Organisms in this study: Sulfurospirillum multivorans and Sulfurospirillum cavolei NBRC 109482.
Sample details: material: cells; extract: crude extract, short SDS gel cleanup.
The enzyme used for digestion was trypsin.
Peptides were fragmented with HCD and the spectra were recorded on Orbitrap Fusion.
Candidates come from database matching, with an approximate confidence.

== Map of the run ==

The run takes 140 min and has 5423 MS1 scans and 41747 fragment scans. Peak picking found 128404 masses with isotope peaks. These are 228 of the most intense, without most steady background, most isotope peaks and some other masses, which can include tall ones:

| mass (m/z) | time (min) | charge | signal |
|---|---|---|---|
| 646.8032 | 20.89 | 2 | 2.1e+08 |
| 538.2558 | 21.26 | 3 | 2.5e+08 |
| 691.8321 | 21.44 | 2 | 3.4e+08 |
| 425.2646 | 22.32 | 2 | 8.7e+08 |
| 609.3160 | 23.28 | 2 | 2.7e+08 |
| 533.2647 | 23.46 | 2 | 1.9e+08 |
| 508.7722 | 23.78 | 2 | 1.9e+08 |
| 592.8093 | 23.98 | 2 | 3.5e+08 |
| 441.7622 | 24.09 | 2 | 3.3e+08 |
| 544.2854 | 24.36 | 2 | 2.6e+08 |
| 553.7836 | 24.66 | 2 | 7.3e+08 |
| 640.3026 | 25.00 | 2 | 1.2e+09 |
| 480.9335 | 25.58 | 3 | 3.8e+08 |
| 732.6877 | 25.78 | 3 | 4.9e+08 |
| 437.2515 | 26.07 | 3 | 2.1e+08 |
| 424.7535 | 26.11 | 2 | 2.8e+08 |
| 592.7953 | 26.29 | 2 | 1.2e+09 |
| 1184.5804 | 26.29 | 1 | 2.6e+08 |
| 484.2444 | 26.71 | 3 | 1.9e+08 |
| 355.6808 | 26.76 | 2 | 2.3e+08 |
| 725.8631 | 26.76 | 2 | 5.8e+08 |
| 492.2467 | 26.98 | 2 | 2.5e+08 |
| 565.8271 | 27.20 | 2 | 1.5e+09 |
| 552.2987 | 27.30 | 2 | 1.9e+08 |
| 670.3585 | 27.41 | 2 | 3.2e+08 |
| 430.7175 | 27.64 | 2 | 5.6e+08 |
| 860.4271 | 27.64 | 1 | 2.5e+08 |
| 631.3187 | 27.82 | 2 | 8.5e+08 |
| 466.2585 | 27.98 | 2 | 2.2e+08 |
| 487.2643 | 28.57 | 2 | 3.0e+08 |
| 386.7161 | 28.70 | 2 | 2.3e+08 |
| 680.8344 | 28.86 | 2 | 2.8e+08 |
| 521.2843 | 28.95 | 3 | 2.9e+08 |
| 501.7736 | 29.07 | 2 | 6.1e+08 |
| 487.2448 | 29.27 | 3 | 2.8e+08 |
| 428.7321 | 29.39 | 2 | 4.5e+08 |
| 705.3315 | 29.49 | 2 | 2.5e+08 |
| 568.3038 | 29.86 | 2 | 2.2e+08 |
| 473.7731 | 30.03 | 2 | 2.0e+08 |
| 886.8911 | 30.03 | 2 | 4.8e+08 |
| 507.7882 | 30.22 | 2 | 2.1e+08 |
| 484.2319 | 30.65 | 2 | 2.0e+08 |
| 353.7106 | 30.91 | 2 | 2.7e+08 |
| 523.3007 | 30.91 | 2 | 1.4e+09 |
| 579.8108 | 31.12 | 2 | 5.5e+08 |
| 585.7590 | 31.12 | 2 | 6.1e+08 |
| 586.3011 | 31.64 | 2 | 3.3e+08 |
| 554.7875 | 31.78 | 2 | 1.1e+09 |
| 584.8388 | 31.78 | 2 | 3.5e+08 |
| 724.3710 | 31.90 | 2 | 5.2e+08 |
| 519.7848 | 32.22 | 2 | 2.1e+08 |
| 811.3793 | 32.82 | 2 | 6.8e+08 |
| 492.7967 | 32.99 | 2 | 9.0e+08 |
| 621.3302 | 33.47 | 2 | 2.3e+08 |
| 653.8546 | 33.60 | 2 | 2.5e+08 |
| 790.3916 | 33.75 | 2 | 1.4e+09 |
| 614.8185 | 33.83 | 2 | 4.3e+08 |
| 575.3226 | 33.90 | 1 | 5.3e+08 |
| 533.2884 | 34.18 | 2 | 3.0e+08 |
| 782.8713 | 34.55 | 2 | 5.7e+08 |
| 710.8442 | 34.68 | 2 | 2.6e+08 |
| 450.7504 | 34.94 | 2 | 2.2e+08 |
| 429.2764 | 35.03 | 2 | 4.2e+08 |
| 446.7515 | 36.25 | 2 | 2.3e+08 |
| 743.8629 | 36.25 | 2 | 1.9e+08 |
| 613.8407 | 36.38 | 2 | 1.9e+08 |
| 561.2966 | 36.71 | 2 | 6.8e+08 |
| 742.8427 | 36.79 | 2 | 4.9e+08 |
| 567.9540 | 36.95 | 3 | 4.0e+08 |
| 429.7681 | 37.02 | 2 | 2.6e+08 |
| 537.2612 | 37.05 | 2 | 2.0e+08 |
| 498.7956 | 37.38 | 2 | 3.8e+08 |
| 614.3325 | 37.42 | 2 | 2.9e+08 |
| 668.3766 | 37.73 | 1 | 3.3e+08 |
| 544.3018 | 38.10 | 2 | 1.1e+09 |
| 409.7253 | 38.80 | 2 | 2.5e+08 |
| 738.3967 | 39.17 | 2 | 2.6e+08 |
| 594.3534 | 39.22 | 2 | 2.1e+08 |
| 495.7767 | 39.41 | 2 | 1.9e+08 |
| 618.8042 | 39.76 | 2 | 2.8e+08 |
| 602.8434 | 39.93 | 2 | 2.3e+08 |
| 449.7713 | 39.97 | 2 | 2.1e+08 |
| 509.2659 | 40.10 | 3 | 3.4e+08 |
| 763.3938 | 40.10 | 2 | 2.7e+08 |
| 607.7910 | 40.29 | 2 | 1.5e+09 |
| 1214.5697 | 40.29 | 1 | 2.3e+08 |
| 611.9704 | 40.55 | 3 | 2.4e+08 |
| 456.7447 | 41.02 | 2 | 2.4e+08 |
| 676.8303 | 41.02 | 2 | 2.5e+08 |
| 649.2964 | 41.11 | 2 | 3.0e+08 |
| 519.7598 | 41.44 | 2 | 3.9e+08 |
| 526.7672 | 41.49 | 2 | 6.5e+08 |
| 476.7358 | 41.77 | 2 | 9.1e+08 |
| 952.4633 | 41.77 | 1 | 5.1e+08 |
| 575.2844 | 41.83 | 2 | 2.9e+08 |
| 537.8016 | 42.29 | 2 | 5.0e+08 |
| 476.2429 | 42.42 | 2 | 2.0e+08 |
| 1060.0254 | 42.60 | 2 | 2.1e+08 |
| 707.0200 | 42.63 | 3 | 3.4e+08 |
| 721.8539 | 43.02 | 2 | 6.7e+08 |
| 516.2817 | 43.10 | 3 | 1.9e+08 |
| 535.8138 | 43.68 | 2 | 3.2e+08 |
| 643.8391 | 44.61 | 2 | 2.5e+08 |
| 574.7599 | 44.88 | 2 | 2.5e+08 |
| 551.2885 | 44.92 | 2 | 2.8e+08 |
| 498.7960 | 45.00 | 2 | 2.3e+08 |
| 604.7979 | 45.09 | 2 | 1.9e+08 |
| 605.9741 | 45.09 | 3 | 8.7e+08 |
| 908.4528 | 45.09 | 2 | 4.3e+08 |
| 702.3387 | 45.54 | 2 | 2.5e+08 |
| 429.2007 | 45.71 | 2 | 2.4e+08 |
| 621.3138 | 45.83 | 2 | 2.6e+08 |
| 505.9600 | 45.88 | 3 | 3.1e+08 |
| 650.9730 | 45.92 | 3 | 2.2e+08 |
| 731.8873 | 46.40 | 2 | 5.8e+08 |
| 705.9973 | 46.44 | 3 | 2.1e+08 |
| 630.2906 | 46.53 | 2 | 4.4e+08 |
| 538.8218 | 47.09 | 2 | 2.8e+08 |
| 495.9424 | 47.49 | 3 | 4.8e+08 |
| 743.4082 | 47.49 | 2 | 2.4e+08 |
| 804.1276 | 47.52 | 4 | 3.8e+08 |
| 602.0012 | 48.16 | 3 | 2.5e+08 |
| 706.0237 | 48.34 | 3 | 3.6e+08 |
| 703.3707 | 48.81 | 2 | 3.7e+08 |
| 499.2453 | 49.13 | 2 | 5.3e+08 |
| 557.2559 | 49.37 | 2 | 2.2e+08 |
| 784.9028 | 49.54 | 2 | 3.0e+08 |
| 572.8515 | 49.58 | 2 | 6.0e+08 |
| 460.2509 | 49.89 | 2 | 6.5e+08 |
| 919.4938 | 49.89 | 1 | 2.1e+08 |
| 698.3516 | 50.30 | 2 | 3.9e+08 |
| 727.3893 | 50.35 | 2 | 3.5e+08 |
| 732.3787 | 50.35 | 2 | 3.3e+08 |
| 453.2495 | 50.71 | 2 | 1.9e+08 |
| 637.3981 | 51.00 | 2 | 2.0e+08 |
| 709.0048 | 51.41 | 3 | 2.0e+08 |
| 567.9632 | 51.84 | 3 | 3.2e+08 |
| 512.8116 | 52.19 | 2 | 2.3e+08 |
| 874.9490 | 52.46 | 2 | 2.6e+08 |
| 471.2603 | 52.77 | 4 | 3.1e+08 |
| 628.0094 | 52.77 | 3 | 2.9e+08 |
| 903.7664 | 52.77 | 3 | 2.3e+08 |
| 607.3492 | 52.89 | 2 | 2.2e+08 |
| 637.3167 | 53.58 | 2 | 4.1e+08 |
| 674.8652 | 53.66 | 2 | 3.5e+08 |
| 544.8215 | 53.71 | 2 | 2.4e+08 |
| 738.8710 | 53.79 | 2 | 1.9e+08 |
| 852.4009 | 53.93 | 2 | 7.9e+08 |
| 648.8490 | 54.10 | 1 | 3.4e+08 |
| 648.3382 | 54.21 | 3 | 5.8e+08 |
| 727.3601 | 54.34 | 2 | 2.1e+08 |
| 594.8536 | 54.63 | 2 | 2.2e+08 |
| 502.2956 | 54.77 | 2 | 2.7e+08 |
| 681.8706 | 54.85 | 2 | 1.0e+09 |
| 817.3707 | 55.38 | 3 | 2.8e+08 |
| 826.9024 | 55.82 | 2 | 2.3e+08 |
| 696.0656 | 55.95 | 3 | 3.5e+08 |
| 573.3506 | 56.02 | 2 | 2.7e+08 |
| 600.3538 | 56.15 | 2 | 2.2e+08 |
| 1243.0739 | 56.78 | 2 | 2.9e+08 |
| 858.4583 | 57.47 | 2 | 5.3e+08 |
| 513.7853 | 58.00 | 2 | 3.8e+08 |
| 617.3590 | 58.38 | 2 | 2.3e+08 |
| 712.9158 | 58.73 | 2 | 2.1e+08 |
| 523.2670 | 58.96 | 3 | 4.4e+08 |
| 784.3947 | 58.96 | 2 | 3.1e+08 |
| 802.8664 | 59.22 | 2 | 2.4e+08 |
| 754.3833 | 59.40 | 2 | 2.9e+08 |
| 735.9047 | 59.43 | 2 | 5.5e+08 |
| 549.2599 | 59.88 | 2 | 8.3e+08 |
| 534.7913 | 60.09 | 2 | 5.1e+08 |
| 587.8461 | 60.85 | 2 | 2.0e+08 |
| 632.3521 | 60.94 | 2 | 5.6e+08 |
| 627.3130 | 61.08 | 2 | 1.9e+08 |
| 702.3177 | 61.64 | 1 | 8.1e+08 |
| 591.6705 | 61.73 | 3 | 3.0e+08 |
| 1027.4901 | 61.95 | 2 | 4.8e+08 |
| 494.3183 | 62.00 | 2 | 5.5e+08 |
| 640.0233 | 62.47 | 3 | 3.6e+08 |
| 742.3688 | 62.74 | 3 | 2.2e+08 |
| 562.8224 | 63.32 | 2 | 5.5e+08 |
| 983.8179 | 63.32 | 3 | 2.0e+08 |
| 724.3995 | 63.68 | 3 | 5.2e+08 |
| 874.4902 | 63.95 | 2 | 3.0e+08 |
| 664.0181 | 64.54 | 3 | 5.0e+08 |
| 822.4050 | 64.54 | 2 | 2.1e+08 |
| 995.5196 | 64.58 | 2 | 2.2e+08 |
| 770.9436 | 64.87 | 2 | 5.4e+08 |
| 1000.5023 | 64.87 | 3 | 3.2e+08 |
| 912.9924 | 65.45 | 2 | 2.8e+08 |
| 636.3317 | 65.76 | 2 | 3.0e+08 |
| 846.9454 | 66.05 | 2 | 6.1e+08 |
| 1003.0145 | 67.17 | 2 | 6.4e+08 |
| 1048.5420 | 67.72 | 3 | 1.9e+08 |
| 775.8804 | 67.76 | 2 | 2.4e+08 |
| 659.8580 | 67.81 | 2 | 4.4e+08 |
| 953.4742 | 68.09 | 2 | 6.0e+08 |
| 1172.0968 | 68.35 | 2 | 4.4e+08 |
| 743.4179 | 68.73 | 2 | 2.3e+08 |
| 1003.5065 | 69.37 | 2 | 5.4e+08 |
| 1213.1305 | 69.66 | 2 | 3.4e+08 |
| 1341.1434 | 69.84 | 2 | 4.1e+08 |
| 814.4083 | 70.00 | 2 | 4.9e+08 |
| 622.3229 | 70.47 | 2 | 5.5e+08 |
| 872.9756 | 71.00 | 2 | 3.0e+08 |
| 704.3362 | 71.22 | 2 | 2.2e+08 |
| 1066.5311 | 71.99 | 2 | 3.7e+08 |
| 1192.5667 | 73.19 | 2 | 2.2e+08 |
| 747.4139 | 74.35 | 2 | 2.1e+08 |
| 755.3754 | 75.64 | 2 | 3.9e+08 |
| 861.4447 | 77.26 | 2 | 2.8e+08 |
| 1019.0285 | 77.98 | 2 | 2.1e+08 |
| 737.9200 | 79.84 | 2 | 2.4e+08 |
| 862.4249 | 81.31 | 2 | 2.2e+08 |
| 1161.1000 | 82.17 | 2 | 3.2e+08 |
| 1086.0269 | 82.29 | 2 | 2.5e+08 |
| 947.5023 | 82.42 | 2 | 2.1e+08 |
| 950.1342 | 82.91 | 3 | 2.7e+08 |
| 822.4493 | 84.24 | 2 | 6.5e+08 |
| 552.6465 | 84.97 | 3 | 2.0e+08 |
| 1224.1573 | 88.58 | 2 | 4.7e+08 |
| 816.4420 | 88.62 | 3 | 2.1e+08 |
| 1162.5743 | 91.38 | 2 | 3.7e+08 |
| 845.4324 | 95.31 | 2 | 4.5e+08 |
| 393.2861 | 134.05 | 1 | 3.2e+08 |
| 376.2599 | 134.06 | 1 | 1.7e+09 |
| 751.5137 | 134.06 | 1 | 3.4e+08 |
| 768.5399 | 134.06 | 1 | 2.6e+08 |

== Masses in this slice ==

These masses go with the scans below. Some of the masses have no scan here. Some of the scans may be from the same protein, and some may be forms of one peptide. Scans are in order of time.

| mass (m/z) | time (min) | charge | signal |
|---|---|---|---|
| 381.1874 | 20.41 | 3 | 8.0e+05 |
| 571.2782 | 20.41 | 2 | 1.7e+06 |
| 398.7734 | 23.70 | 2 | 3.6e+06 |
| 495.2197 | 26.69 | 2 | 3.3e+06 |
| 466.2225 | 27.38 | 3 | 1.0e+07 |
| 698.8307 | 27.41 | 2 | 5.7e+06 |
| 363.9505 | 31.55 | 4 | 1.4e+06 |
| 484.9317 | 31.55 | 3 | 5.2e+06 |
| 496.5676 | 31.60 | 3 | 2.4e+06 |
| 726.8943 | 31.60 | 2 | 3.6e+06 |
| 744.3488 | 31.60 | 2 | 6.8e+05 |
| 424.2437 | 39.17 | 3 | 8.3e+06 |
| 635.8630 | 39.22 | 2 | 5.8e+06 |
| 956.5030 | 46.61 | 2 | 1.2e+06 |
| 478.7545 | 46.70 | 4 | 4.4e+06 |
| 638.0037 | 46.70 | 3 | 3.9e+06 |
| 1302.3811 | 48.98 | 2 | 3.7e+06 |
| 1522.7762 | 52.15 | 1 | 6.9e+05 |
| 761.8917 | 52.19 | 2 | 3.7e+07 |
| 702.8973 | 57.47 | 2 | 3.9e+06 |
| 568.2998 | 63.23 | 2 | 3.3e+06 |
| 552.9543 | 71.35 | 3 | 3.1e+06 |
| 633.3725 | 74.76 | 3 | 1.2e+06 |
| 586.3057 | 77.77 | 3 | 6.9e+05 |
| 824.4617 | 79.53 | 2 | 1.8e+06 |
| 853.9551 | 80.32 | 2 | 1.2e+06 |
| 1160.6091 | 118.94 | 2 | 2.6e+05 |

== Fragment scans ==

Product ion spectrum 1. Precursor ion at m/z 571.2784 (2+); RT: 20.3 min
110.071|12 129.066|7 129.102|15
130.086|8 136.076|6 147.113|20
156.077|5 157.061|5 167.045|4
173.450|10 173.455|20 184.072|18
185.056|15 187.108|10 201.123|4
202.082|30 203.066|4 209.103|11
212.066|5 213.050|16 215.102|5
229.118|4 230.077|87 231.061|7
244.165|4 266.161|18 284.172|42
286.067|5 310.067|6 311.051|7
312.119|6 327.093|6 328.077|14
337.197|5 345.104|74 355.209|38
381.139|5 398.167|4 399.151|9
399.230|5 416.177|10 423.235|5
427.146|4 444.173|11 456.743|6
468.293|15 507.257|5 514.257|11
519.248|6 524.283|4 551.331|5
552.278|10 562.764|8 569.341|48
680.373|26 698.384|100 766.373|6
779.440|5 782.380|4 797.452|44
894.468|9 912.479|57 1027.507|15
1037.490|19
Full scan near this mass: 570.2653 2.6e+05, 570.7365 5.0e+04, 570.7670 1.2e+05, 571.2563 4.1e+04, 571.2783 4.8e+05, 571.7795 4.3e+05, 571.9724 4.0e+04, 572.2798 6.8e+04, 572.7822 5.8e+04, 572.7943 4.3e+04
Peak identities: 110.071 is imm(H), 129.102 is y1-H2O, 130.086 is y1-NH3, 147.113 is y1, 187.108 is internal-DV-CO, 201.123 is internal-VE-CO, 202.082 is a2, 203.066 is internal-DD-CO, 209.103 is internal-AH, 212.066 is b2-H2O, 213.050 is b2-NH3, 215.102 is internal-DV, 229.118 is internal-VE, 230.077 is b2, 231.061 is internal-DD, 266.161 is y2-H2O, 284.172 is y2, 327.093 is b3-H2O, 328.077 is b3-NH3, 337.197 is y3-H2O, 345.104 is b3, 355.209 is y3, 399.230 is y7(2+), 416.177 is a4, 423.235 is internal-TIAH, 427.146 is b4-NH3, 444.173 is b4, 456.743 is y8(2+), 468.293 is y4, 514.257 is y9(2+), 551.331 is y5-H2O, 562.764 is prec-NH3(2+), 569.341 is y5, 680.373 is y6-H2O, 698.384 is y6, 779.440 is y7-H2O, 797.452 is y7, 894.468 is y8-H2O, 912.479 is y8, 1027.507 is y9
Possible identities:
1) NDDVETIAHK: secure, 99%
Source protein: Cell division inhibitor (SMUL_2788, A0AA86AQG9)

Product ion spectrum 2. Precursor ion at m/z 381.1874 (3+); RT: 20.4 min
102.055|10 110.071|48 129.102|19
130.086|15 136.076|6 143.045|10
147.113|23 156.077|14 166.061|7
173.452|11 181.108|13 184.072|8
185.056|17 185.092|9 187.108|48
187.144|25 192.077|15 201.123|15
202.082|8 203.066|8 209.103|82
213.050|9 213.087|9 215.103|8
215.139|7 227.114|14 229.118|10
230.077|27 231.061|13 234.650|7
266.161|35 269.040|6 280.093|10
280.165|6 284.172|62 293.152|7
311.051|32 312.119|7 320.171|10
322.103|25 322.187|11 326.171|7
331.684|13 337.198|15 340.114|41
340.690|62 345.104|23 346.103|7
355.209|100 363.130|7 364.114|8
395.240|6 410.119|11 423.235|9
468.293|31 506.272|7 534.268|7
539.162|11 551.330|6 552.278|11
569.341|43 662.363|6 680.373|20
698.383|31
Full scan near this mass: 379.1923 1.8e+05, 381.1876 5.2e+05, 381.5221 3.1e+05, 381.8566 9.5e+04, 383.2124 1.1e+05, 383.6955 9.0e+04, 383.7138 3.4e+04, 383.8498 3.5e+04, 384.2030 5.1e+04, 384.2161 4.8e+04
Same neutral mass as scan 1, at another charge and at about the same time. Shared peaks include that scan's b2, b3, y1, y2, y3, y4, y5 and y6.
Peak identities: 102.055 is imm(E), 110.071 is imm(H), 129.102 is y1-H2O, 130.086 is y1-NH3, 147.113 is y1, 181.108 is internal-AH-CO, 187.108 is internal-DV-CO, 187.144 is internal-TI-CO, 201.123 is internal-VE-CO, 202.082 is a2, 203.066 is internal-DD-CO, 209.103 is internal-AH, 213.050 is b2-NH3, 215.103 is internal-DV, 215.139 is internal-TI, 229.118 is internal-VE, 230.077 is b2, 231.061 is internal-DD, 234.650 is y4(2+), 266.161 is y2-H2O, 284.172 is y2, 322.187 is internal-IAH, 337.198 is y3-H2O, 340.690 is y6-H2O(2+), 345.104 is b3, 355.209 is y3, 423.235 is internal-TIAH, 468.293 is y4, 551.330 is y5-H2O, 569.341 is y5, 680.373 is y6-H2O, 698.383 is y6
Possible identities:
1) NDDVETIAHK: secure, 99%
Source protein: Cell division inhibitor (SMUL_2788, A0AA86AQG9)

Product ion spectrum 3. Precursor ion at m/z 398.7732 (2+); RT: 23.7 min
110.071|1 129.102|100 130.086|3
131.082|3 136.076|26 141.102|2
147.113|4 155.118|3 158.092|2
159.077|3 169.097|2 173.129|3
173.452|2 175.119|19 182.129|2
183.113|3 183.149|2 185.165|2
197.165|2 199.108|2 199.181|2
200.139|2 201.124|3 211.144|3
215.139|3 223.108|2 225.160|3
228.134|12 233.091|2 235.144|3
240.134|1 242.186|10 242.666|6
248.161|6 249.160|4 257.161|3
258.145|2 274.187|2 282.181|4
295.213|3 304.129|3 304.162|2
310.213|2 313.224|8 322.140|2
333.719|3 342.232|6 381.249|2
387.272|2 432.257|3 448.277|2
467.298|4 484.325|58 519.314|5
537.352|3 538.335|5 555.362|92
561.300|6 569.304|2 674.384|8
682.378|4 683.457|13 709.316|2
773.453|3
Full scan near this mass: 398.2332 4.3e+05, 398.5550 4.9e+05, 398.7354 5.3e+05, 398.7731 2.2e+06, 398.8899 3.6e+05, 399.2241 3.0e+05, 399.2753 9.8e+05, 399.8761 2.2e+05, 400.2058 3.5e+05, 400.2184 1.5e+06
Peak identities: 141.102 is internal-AP-CO, 158.092 is y1-NH3, 169.097 is internal-AP, 175.119 is y1, 183.149 is internal-PL-CO, 200.139 is internal-KA, 211.144 is internal-PL, 225.160 is b2-NH3, 242.186 is b2, 242.666 is y4(2+), 257.161 is y2-NH3, 274.187 is y2, 282.181 is internal-APL, 295.213 is b3-H2O, 310.213 is internal-PLV, 313.224 is b3, 333.719 is y6-NH3(2+), 342.232 is y6(2+), 381.249 is internal-APLV, 387.272 is y3, 467.298 is y4-NH3, 484.325 is y4, 538.335 is y5-NH3, 555.362 is y5, 683.457 is y6
Possible identities:
1) LKAPLVR: secure, 99%
Source protein: ATP-dependent zinc metalloprotease FtsH (ftsH, A0AA86DYV8)

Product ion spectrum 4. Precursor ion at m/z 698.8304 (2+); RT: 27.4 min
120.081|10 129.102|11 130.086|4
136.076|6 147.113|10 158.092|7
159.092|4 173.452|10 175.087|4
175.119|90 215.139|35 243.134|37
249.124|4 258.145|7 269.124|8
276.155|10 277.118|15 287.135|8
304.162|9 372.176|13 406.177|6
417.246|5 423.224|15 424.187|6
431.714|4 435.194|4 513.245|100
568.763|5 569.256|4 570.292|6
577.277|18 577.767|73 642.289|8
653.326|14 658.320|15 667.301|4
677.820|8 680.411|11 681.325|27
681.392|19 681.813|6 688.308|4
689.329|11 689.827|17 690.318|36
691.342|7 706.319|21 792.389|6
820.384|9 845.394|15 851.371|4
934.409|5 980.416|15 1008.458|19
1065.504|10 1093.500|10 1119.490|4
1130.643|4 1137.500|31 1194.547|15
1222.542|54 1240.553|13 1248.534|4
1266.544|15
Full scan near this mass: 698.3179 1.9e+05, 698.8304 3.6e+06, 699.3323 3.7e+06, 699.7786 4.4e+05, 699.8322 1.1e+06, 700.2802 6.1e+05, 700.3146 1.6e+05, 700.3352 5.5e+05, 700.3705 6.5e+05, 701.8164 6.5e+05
Peak identities: 136.076 is imm(Y), 158.092 is y1-NH3, 175.119 is y1, 215.139 is a2, 243.134 is b2, 287.135 is y2-NH3, 304.162 is y2, 372.176 is b3, 417.246 is y3, 431.714 is y6(2+), 513.245 is y7(2+), 568.763 is y8-H2O(2+), 569.256 is y8-NH3(2+), 577.277 is y4, 577.767 is y8(2+), 642.289 is y9(2+), 688.308 is y5-H2O, 689.827 is prec-H2O(2+), 690.318 is prec-NH3(2+), 691.342 is b5, 706.319 is y5, 792.389 is a6, 820.384 is b6, 845.394 is y6-NH3, 980.416 is b7, 1008.458 is y7-NH3, 1065.504 is a8, 1093.500 is b8, 1137.500 is y8-NH3, 1194.547 is a9, 1222.542 is b9, 1266.544 is y9-NH3
Possible identities:
1) LEEYREC(cam)IER: secure, 99%
Source protein: ATP-dependent zinc metalloprotease FtsH (ftsH, A0AA86DYV8)

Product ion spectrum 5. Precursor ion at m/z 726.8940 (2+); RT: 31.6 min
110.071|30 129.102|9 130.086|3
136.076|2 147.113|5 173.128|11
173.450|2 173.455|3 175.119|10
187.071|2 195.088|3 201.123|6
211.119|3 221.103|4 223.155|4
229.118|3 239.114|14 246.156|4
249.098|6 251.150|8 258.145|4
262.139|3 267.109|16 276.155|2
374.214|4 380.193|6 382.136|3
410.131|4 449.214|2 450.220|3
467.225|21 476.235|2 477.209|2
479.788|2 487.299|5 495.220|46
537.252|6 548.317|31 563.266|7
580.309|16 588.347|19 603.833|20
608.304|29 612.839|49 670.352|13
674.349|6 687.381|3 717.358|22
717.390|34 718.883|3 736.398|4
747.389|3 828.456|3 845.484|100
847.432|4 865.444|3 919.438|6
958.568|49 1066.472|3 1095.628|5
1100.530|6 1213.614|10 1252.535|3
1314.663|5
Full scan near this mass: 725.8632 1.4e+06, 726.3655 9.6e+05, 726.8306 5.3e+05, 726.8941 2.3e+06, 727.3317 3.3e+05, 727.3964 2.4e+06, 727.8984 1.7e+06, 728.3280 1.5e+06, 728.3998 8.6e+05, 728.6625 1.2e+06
Peak identities: 110.071 is imm(H), 175.119 is y1, 201.123 is a2, 223.155 is internal-HI-CO, 229.118 is b2, 239.114 is internal-EH-CO, 246.156 is y2, 249.098 is internal-EH-H2O, 251.150 is internal-HI, 258.145 is internal-KE, 267.109 is internal-EH, 374.214 is y3, 380.193 is internal-EHI, 382.136 is internal-DEH, 467.225 is a4, 477.209 is b4-H2O, 479.788 is y8(2+), 487.299 is y4, 495.220 is b4, 548.317 is y9(2+), 580.309 is a5, 588.347 is y5, 603.833 is y10-H2O(2+), 608.304 is b5, 612.839 is y10(2+), 670.352 is y11(2+), 717.390 is y6, 736.398 is b6, 828.456 is y7-NH3, 845.484 is y7, 847.432 is b7-H2O, 865.444 is b7, 958.568 is y8, 1095.628 is y9
Possible identities:
1) LDEHIKETLQAR: secure, 99%
Source protein: ATP-dependent zinc metalloprotease FtsH (ftsH, A0AA86DYV8)

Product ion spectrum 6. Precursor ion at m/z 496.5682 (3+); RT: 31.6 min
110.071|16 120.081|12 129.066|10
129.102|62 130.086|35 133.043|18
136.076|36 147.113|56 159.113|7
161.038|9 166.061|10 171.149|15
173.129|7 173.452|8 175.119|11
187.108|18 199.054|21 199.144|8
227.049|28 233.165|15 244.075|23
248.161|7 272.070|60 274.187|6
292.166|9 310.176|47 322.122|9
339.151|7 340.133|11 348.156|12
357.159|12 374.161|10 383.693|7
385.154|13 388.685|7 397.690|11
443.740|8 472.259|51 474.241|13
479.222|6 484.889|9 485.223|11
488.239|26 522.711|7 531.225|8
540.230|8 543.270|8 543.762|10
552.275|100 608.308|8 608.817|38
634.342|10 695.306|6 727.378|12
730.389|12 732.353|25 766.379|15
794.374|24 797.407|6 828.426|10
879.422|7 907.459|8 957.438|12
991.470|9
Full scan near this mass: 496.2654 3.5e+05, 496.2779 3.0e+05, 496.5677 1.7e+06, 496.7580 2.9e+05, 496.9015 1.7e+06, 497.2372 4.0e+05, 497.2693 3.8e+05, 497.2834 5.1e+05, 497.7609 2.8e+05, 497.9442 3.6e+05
Peak identities: 110.071 is imm(H), 129.102 is y1-H2O, 130.086 is y1-NH3, 133.043 is a1, 136.076 is imm(Y), 147.113 is y1, 159.113 is internal-SV-CO, 187.108 is internal-SV, 244.075 is a2, 272.070 is b2, 292.166 is y2-H2O, 310.176 is y2, 357.159 is a3, 374.161 is internal-C(cam)GR, 385.154 is b3, 472.259 is y8(2+), 531.225 is b9-H2O(2+), 540.230 is b9(2+), 543.270 is y9-H2O(2+), 543.762 is y9-NH3(2+), 552.275 is y9(2+), 608.817 is y10(2+), 730.389 is y6
Possible identities:
1) C(cam)Q(-nh3)IC(cam)GRPHSVYK: probable, 90%
Source protein: Small ribosomal subunit protein uS14 (rpsZ, A0AA86E3L1)

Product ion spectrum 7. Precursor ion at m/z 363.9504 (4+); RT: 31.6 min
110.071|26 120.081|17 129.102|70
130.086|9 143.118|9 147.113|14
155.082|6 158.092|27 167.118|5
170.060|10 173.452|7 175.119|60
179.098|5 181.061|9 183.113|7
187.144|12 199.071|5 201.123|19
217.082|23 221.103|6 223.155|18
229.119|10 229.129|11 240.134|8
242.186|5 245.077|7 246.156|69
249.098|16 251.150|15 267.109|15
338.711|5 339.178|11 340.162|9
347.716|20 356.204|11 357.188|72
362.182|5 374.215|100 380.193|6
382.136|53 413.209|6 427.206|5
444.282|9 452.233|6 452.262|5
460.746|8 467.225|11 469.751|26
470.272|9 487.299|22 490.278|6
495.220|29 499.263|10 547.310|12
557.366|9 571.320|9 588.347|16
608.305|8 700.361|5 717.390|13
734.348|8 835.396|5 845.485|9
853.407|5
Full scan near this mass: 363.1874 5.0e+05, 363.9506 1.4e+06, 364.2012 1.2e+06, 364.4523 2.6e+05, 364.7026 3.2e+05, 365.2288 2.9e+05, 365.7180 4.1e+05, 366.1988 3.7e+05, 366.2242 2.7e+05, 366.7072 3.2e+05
The same neutral mass as scan 5, at another charge and at about the same time. Shared peaks include that scan's b5, y1, y2, y3, y4, y5, y6 and y7.
Peak identities: 110.071 is imm(H), 158.092 is y1-NH3, 175.119 is y1, 179.098 is y3-NH3(2+), 201.123 is a2, 217.082 is internal-DE-CO, 223.155 is internal-HI-CO, 229.119 is b2, 229.129 is y2-NH3, 242.186 is internal-IK, 245.077 is internal-DE, 246.156 is y2, 249.098 is internal-EH-H2O, 251.150 is internal-HI, 267.109 is internal-EH, 356.204 is y3-H2O, 357.188 is y3-NH3, 362.182 is internal-EHI-H2O, 374.215 is y3, 380.193 is internal-EHI, 382.136 is internal-DEH, 467.225 is a4, 470.272 is y4-NH3, 487.299 is y4, 495.220 is b4, 571.320 is y5-NH3, 588.347 is y5, 608.305 is b5, 700.361 is y6-NH3, 717.390 is y6, 845.485 is y7
Possible identities:
1) LDEHIKETLQAR: secure, 99%
Source protein: ATP-dependent zinc metalloprotease FtsH (ftsH, A0AA86DYV8)

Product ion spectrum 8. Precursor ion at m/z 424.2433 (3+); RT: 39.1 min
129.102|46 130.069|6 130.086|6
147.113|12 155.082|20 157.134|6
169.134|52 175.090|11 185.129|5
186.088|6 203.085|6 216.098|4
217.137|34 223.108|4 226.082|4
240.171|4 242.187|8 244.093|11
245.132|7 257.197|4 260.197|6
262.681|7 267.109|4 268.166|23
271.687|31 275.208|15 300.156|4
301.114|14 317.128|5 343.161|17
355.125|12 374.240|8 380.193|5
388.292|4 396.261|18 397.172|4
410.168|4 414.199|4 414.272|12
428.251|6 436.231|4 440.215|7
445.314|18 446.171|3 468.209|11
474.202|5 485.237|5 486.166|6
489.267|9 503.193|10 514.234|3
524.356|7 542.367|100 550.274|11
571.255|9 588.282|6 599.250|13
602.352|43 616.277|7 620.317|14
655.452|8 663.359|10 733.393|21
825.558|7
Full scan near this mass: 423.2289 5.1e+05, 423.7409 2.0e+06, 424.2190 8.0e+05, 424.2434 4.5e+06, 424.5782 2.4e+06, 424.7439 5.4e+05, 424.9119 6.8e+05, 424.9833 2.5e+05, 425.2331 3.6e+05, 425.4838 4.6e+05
Peak identities: 129.102 is y1-H2O, 130.086 is y1-NH3, 147.113 is y1, 175.090 is a2, 203.085 is b2, 257.197 is y2-H2O, 268.166 is internal-IPG, 271.687 is y5(2+), 275.208 is y2, 300.156 is internal-EGL, 301.114 is internal-NEG, 317.128 is b3, 388.292 is y3, 396.261 is internal-PGLK, 414.199 is internal-NEGL, 445.314 is y4, 446.171 is b4, 486.166 is b5-NH3, 503.193 is b5, 542.367 is y5, 588.282 is a6, 599.250 is b6-NH3, 616.277 is b6, 655.452 is y6, 825.558 is y8
Possible identities:
1) MANEGLIPGLKK: secure, 99%
Source protein: Small ribosomal subunit protein uS14 (rpsZ, A0AA86E3L1)

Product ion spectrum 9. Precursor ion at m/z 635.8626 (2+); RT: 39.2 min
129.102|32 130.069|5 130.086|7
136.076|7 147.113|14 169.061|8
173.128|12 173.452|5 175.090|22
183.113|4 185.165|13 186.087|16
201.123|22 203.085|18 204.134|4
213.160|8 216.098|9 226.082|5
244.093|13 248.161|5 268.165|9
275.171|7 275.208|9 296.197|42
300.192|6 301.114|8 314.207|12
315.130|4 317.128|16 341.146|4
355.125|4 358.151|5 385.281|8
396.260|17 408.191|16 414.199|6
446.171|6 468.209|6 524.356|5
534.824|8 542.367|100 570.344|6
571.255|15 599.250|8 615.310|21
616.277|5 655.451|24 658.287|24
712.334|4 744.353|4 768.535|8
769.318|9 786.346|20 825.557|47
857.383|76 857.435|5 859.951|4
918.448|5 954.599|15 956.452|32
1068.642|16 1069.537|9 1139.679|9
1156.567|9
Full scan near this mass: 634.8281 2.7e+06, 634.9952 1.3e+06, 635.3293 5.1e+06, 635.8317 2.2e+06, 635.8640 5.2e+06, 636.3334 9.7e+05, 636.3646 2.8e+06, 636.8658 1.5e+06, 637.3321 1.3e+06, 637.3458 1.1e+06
Same neutral mass as scan 8, in a different charge state and at about the same time. Recurring here: that scan's b3, b4, b6, y1, y2, y5, y6 and y8.
Peak identities: 129.102 is y1-H2O, 130.086 is y1-NH3, 147.113 is y1, 175.090 is a2, 203.085 is b2, 268.165 is internal-IPG, 275.208 is y2, 301.114 is internal-NEG, 315.130 is internal-ANE, 317.128 is b3, 396.260 is internal-PGLK, 414.199 is internal-NEGL, 446.171 is b4, 534.824 is y10(2+), 542.367 is y5, 570.344 is y11(2+), 599.250 is b6-NH3, 616.277 is b6, 655.451 is y6, 712.334 is b7-NH3, 768.535 is y7, 825.557 is y8, 954.599 is y9, 1068.642 is y10, 1139.679 is y11
Possible identities:
1) MANEGLIPGLKK: secure, 99%
Source protein: Small ribosomal subunit protein uS14 (rpsZ, A0AA86E3L1)

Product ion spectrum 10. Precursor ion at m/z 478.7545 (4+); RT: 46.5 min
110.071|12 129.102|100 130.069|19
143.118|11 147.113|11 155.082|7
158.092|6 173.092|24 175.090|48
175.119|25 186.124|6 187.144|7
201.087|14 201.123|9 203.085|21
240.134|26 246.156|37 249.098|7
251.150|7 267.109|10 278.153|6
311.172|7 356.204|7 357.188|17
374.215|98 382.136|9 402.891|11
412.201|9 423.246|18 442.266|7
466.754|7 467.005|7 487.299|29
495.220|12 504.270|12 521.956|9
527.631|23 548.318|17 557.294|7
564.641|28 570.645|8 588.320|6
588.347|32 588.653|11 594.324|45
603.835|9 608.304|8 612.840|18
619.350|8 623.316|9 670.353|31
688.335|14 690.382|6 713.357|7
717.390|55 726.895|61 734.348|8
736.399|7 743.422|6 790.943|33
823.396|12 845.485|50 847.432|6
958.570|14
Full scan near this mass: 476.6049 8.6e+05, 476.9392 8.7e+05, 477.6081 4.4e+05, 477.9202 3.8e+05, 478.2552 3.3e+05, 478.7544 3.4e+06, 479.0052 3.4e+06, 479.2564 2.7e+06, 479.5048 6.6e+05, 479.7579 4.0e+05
Relative to scan 5, the neutral mass is about 459.22 Da heavier. The peaks in common include that scan's y4, y5, y6, y7, y8, y9(2+), y10(2+) and y11(2+). Shifted by that mass: that scan's b2 to 688.335 (b6 here).
Peak identities: 110.071 is imm(H), 158.092 is y1-NH3, 173.092 is internal-AE-CO, 175.090 is a2, 175.119 is y1, 201.087 is internal-AE, 203.085 is b2, 246.156 is y2, 249.098 is internal-EH-H2O, 251.150 is internal-HI, 267.109 is internal-EH, 278.153 is b5-H2O(2+), 356.204 is y3-H2O, 357.188 is y3-NH3, 374.215 is y3, 382.136 is internal-DEH, 423.246 is y7(2+), 442.266 is internal-AEKL, 487.299 is y4, 495.220 is internal-LDEH, 527.631 is y13(3+), 548.318 is y9(2+), 570.645 is y14(3+), 588.347 is y5, 594.324 is y15(3+), 603.835 is y10-H2O(2+), 612.840 is y10(2+), 670.353 is y11(2+), 688.335 is b6, 713.357 is b12(2+), 717.390 is y6, 726.895 is y12(2+), 790.943 is y13(2+), 845.485 is y7, 958.570 is y8
Possible identities:
1) MAEKLDEHIKETLQAR: secure, 99%
Source protein: ATP-dependent zinc metalloprotease FtsH (ftsH, A0AA86DYV8)

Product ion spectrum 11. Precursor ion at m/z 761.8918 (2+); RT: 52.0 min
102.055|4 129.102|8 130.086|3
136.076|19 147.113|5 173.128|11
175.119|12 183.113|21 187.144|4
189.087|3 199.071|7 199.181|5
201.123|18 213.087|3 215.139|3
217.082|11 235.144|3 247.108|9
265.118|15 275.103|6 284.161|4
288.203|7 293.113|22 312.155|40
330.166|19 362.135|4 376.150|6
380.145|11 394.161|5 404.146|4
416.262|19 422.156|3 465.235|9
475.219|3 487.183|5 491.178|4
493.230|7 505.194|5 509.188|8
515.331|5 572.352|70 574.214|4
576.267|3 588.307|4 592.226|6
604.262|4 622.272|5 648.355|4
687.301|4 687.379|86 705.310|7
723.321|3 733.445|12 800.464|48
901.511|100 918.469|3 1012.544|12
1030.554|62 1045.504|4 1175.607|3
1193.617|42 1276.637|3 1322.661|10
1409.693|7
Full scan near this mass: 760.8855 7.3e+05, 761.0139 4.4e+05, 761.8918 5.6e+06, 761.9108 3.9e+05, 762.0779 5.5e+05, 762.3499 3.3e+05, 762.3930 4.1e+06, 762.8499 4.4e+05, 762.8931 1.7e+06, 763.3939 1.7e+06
Peak identities: 102.055 is imm(E), 136.076 is imm(Y), 173.128 is a2, 175.119 is y1, 183.113 is b2-H2O, 187.144 is internal-TI-CO, 189.087 is internal-SE-CO, 199.071 is internal-SE-H2O, 201.123 is b2, 215.139 is internal-TI, 217.082 is internal-SE, 265.118 is internal-EY-CO, 275.103 is internal-EY-H2O, 288.203 is y2, 293.113 is internal-EY, 312.155 is b3-H2O, 330.166 is b3, 362.135 is internal-SEY-H2O, 376.150 is internal-YET-H2O, 380.145 is internal-SEY, 394.161 is internal-YET, 404.146 is internal-EYE-H2O, 416.262 is y3, 422.156 is internal-EYE, 465.235 is a4, 475.219 is b4-H2O, 493.230 is b4, 509.188 is internal-SEYE, 515.331 is y4, 572.352 is y5, 588.307 is y10-H2O(2+), 604.262 is b5-H2O, 622.272 is b5, 687.379 is y6, 705.310 is b6-H2O, 723.321 is b6, 800.464 is y7, 901.511 is y8, 1012.544 is y9-H2O, 1030.554 is y9, 1175.607 is y10-H2O, 1193.617 is y10, 1322.661 is y11, 1409.693 is y12
Possible identities:
1) LSEYETIDGVQLR: secure, 99%
Source protein: ATP-dependent zinc metalloprotease FtsH (ftsH, A0AA86DYV8)

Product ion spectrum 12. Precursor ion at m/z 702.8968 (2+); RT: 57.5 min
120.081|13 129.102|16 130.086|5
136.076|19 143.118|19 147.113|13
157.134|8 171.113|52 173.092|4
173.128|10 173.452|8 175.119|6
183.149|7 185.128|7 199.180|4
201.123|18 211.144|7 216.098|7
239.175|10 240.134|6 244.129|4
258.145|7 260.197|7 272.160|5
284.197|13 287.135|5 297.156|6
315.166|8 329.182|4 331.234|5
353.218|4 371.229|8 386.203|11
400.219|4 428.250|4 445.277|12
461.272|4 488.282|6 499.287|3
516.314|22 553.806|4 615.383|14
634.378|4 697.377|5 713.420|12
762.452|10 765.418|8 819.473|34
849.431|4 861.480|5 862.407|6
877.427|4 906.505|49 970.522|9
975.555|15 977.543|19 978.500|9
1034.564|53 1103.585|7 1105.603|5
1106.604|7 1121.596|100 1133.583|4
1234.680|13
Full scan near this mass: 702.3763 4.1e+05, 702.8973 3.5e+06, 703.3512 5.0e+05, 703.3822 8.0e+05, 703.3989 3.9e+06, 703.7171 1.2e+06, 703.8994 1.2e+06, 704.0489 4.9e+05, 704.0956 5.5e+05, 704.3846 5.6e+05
Peak identities: 120.081 is imm(F), 129.102 is y1-H2O, 130.086 is y1-NH3, 143.118 is a2, 147.113 is y1, 157.134 is internal-AI-CO, 171.113 is b2, 173.128 is internal-IS-CO, 185.128 is internal-AI, 201.123 is internal-IS, 216.098 is internal-SGA, 240.134 is internal-ISG-H2O, 258.145 is internal-ISG, 260.197 is y2, 272.160 is internal-AIS, 284.197 is b3, 329.182 is internal-AISG, 331.234 is y3, 353.218 is b4-H2O, 371.229 is b4, 428.250 is b5, 445.277 is y4, 499.287 is b6, 516.314 is y5, 615.383 is y6, 762.452 is y7, 819.473 is y8, 906.505 is y9, 977.543 is y10, 1034.564 is y11, 1103.585 is y12-H2O, 1121.596 is y12, 1234.680 is y13
Possible identities:
1) VAISGASGFVANALK: secure, 99%
Source protein: Cell division inhibitor (SMUL_2788, A0AA86AQG9)

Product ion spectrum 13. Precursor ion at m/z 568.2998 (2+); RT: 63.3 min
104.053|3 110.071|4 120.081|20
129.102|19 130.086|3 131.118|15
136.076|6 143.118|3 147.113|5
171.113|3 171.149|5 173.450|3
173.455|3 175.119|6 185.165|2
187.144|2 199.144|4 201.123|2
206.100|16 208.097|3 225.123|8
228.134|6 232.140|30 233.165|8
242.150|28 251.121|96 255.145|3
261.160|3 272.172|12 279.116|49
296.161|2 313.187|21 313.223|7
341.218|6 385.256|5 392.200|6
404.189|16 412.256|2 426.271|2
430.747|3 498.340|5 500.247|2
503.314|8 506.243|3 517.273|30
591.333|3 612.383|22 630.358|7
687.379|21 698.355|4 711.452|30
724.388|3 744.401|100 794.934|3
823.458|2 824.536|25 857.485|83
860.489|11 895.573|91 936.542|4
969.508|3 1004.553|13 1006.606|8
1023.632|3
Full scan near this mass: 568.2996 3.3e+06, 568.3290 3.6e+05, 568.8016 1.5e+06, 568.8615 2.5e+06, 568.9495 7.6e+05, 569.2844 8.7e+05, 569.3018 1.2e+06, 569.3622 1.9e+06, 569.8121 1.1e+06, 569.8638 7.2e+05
Peak identities: 104.053 is imm(M), 120.081 is imm(F), 143.118 is internal-LG-CO, 171.113 is internal-LG, 175.119 is y1, 228.134 is internal-LGG, 232.140 is y2, 233.165 is internal-FL-CO, 251.121 is a2, 261.160 is internal-FL, 279.116 is b2, 341.218 is internal-LGGI, 392.200 is b3, 404.189 is y4, 500.247 is y5-NH3, 506.243 is b5, 517.273 is y5, 630.358 is y6, 687.379 is y7, 744.401 is y8, 857.485 is y9, 1004.553 is y10
Possible identities:
1) MFLGGIIGDGR: secure, 99%
Source protein: Cell division inhibitor (SMUL_2788, A0AA86AQG9)
Further peaks fit a co-eluting peptide: LQALVNLLPR, 2+, precursor 568.86. Ions: 242.150 is b2, 272.172 is y2, 313.187 is b3, 385.256 is y3, 426.271 is b4, 498.340 is y4, 612.383 is y5, 711.452 is y6, 824.536 is y7, 895.573 is y8, 1023.632 is y9

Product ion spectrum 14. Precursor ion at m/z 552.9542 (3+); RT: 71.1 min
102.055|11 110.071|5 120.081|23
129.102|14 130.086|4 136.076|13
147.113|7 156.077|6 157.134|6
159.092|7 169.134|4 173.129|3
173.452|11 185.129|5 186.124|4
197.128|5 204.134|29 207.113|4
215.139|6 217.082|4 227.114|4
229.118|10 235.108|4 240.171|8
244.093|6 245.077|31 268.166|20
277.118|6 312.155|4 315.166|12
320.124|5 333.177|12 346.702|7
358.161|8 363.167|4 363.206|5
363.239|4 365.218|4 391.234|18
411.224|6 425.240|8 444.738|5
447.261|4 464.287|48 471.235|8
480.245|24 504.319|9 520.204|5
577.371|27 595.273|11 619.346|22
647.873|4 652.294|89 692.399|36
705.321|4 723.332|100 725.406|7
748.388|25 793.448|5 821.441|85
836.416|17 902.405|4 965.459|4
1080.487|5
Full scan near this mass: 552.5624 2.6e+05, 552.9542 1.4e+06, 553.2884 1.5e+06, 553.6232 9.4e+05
Peak identities: 102.055 is imm(E), 120.081 is imm(F), 129.102 is y1-H2O, 130.086 is y1-NH3, 147.113 is y1, 173.129 is y3(2+), 346.702 is y6(2+), 363.167 is internal-TNF, 411.224 is y7(2+), 692.399 is y6, 725.406 is y12-H2O(2+), 821.441 is y7, 836.416 is b6, 965.459 is b7
Possible identities:
1) (ac)-M(ox)RTNFKEIM(ox)SVVK: uncertain, 50%
2) M(ox)RTNFK(ac)EIM(ox)SVVK: outside chance, 35%
Source protein: Cytochrome b family protein (SMUL_1872, A0AA86ANR4)

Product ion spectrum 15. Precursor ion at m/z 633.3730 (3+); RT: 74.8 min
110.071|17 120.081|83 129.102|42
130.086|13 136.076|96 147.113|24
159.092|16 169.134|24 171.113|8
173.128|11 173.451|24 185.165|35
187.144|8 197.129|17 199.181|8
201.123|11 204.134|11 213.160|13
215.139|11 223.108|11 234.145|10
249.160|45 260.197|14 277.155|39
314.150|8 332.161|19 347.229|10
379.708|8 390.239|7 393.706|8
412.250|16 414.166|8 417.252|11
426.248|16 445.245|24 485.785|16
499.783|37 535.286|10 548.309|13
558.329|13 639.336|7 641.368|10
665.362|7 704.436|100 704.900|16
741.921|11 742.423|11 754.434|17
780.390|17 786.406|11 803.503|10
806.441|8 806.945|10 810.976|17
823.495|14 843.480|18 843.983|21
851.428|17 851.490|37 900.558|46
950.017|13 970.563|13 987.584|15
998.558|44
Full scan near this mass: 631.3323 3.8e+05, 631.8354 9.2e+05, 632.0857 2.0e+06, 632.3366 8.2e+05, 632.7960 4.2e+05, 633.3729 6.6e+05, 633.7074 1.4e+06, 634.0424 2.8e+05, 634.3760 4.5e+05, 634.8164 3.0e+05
Peak identities: 110.071 is imm(H), 120.081 is imm(F), 129.102 is y1-H2O, 130.086 is y1-NH3, 147.113 is y1, 169.134 is internal-PV-CO, 185.165 is a2, 187.144 is y3(2+), 197.129 is internal-PV, 213.160 is b2, 260.197 is y2, 314.150 is internal-PSF-H2O, 332.161 is internal-PSF, 426.248 is b7(2+), 445.245 is internal-PSFI, 499.783 is b8(2+), 548.309 is b9(2+), 558.329 is internal-PSFII, 641.368 is internal-PVPSFI, 704.436 is y6, 803.503 is y7, 823.495 is a7, 843.480 is y14(2+), 843.983 is y14(2+)+i, 851.490 is b7, 900.558 is y8, 970.563 is a8, 998.558 is b8
Possible identities:
1) VLHRPTFFPVPSFIIK: secure, 99%
Source protein: Cell division inhibitor (SMUL_2788, A0AA86AQG9)

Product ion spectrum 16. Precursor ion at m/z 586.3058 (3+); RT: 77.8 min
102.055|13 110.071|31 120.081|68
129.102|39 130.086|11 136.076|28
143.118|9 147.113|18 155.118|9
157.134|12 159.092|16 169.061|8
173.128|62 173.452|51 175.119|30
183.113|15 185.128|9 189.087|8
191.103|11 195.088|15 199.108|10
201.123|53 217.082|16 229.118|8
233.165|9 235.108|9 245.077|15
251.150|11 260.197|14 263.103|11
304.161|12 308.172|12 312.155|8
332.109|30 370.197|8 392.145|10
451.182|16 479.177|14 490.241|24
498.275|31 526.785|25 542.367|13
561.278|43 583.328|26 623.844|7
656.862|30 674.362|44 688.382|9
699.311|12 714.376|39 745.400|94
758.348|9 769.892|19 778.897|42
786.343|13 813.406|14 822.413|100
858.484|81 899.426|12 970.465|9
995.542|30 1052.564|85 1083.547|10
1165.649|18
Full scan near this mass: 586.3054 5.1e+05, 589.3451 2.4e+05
Peak identities: 102.055 is imm(E), 110.071 is imm(H), 120.081 is imm(F), 157.134 is internal-LA-CO, 159.092 is imm(W), 173.128 is a2, 175.119 is y1, 183.113 is b2-H2O, 185.128 is internal-LA, 189.087 is internal-SE-CO, 195.088 is internal-GH, 201.123 is b2, 217.082 is internal-SE, 235.108 is internal-DF-CO, 245.077 is internal-ED, 251.150 is internal-HL, 263.103 is internal-DF, 304.161 is y2, 308.172 is internal-LGH, 312.155 is b3-H2O, 332.109 is internal-SED, 392.145 is internal-EDF, 479.177 is internal-SEDF, 490.241 is y3, 498.275 is y8(2+), 526.785 is y9(2+), 561.278 is y4, 583.328 is y10(2+), 656.862 is y11(2+), 674.362 is y5, 714.376 is y12(2+), 745.400 is y6, 769.892 is y13-H2O(2+), 778.897 is y13(2+), 813.406 is y14-H2O(2+), 822.413 is y14(2+), 858.484 is y7, 899.426 is b8, 995.542 is y8, 1052.564 is y9, 1083.547 is b10, 1165.649 is y10
Possible identities:
1) LSEDFLGHLALAWER: secure, 99%
Source protein: Cell division inhibitor (SMUL_2788, A0AA86AQG9)

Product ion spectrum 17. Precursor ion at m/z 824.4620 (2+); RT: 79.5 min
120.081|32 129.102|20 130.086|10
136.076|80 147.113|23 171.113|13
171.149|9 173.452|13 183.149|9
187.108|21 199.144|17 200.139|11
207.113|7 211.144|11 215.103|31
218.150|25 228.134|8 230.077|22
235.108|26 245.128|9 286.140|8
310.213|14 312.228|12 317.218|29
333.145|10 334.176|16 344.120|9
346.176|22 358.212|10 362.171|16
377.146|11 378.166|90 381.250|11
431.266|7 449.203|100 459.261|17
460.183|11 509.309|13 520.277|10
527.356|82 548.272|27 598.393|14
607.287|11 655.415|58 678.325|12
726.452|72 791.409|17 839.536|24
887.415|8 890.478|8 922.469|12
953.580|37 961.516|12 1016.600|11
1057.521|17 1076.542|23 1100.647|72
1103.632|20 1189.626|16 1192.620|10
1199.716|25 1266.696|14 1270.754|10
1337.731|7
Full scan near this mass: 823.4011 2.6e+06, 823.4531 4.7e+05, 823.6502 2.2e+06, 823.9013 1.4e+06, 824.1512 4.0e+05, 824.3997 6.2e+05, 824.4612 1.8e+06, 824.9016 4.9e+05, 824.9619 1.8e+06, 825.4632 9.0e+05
Peak identities: 120.081 is imm(F), 129.102 is y1-H2O, 130.086 is y1-NH3, 136.076 is imm(Y), 147.113 is y1, 171.113 is internal-AV, 183.149 is internal-PI-CO, 187.108 is a2, 200.139 is y2-H2O, 207.113 is internal-YA-CO, 211.144 is internal-PI, 215.103 is b2, 218.150 is y2, 228.134 is internal-NL, 235.108 is internal-YA, 310.213 is internal-PIV, 317.218 is y3, 334.176 is internal-VYA, 378.166 is b3, 381.250 is internal-APIV, 449.203 is b4, 520.277 is a5, 527.356 is y5, 548.272 is b5, 598.393 is y6, 655.415 is y7, 726.452 is y8, 839.536 is y9, 922.469 is b8, 953.580 is y10, 1100.647 is y11, 1199.716 is y12, 1270.754 is y13
Possible identities:
1) DVYAVFNLAGAPIVAK: secure, 99%
Source protein: Cell division inhibitor (SMUL_2788, A0AA86AQG9)

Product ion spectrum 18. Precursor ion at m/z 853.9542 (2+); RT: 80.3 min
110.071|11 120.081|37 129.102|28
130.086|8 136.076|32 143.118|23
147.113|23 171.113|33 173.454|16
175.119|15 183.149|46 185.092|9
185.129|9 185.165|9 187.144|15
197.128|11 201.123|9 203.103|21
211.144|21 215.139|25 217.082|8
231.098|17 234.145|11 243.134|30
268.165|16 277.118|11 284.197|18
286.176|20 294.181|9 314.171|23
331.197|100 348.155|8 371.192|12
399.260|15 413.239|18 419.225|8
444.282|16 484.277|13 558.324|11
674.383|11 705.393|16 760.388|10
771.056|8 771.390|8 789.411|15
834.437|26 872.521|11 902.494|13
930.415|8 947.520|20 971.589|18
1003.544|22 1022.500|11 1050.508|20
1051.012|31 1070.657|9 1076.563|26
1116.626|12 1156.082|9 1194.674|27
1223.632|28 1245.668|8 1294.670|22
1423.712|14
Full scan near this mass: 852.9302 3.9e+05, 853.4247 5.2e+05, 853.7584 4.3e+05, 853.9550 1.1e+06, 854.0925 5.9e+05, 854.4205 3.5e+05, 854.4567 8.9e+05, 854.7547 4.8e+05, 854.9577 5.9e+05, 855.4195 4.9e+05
Peak identities: 120.081 is imm(F), 129.102 is y1-H2O, 130.086 is y1-NH3, 143.118 is a2, 147.113 is y1, 171.113 is b2, 183.149 is internal-IP-CO, 185.092 is internal-PS, 211.144 is internal-IP, 215.139 is internal-IE-CO, 234.145 is y2, 243.134 is internal-IE, 277.118 is internal-FE, 284.197 is b3, 314.171 is y3-NH3, 331.197 is y3, 348.155 is internal-EAF, 413.239 is b4, 444.282 is y4, 484.277 is b5, 558.324 is y5, 705.393 is y6, 760.388 is b7, 834.437 is y7, 947.520 is y8, 1076.563 is y9, 1223.632 is y10, 1294.670 is y11, 1423.712 is y12
Possible identities:
1) AVIEAFEIEFNIPSK: secure, 99%
Source protein: ATP-dependent zinc metalloprotease FtsH (ftsH, A0AA86DYV8)

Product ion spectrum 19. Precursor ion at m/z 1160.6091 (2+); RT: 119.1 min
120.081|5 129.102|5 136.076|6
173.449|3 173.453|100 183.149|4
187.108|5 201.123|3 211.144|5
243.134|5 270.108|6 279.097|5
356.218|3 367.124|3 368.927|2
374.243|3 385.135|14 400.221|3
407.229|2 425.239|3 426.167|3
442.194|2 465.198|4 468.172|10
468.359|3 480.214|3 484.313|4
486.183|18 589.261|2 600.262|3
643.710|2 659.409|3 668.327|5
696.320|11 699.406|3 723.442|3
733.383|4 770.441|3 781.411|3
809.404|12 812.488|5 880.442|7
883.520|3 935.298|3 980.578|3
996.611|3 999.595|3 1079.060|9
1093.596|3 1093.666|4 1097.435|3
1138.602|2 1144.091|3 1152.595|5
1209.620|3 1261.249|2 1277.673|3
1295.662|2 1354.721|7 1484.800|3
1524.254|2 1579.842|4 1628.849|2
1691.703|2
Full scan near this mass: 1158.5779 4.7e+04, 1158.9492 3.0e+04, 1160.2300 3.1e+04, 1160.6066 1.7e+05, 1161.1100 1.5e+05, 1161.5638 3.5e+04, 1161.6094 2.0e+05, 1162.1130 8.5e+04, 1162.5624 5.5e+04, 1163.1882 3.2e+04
Peak identities: no assignments
Possible identities: unknown

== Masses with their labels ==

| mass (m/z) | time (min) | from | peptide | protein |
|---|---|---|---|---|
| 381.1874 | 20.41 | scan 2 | NDDVETIAHK | Cell division inhibitor (A0AA86AQG9) |
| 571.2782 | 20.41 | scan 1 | NDDVETIAHK | Cell division inhibitor (A0AA86AQG9) |
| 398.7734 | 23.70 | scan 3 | LKAPLVR | ftsH |
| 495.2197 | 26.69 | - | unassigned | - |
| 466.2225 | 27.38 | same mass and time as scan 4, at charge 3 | LEEYREC(cam)IER | ftsH |
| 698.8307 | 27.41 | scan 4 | LEEYREC(cam)IER | ftsH |
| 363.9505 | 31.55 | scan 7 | LDEHIKETLQAR | ftsH |
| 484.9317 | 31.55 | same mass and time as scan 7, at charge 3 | LDEHIKETLQAR | ftsH |
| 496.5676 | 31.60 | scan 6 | C(cam)Q(-nh3)IC(cam)GRPHSVYK | rpsZ |
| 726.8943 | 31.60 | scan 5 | LDEHIKETLQAR | ftsH |
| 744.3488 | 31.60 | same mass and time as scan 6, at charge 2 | C(cam)Q(-nh3)IC(cam)GRPHSVYK | rpsZ |
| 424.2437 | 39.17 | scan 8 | MANEGLIPGLKK | rpsZ |
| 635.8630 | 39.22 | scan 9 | MANEGLIPGLKK | rpsZ |
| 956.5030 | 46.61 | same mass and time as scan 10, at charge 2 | MAEKLDEHIKETLQAR | ftsH |
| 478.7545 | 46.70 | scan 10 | MAEKLDEHIKETLQAR | ftsH |
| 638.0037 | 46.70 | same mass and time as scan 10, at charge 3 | MAEKLDEHIKETLQAR | ftsH |
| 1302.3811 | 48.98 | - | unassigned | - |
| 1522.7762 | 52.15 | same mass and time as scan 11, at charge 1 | LSEYETIDGVQLR | ftsH |
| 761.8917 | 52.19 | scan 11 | LSEYETIDGVQLR | ftsH |
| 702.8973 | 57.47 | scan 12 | VAISGASGFVANALK | Cell division inhibitor (A0AA86AQG9) |
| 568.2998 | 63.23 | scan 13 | MFLGGIIGDGR | Cell division inhibitor (A0AA86AQG9) |
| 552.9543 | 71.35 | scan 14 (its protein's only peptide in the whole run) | (ac)-M(ox)RTNFKEIM(ox)SVVK (site uncertain) | Cytochrome b family protein (A0AA86ANR4) (rests on one peptide) |
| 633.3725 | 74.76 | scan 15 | VLHRPTFFPVPSFIIK | Cell division inhibitor (A0AA86AQG9) |
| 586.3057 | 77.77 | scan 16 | LSEDFLGHLALAWER | Cell division inhibitor (A0AA86AQG9) |
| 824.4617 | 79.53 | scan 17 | DVYAVFNLAGAPIVAK | Cell division inhibitor (A0AA86AQG9) |
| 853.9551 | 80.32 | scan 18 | AVIEAFEIEFNIPSK | ftsH |
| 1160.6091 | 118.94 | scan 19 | unassigned | - |

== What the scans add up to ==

- Scans 1, 2, 12, 13, 15, 16 and 17: 6 peptides of Cell division inhibitor (SMUL_2788, A0AA86AQG9). These scans cover residues 3-17, 29-38, 41-56, 110-124, 157-167 and 214-229 of its 271 residues.
- Scans 3, 4, 5, 7, 10, 11 and 18: 6 peptides of ATP-dependent zinc metalloprotease FtsH (ftsH, A0AA86DYV8). These scans cover residues 570-585, 593-602 and 607-641 of its 655 residues.
- Scans 6, 8 and 9: 2 peptides of Small ribosomal subunit protein uS14 (rpsZ, A0AA86E3L1). These scans cover residues 24-35 and 47-58 of its 61 residues.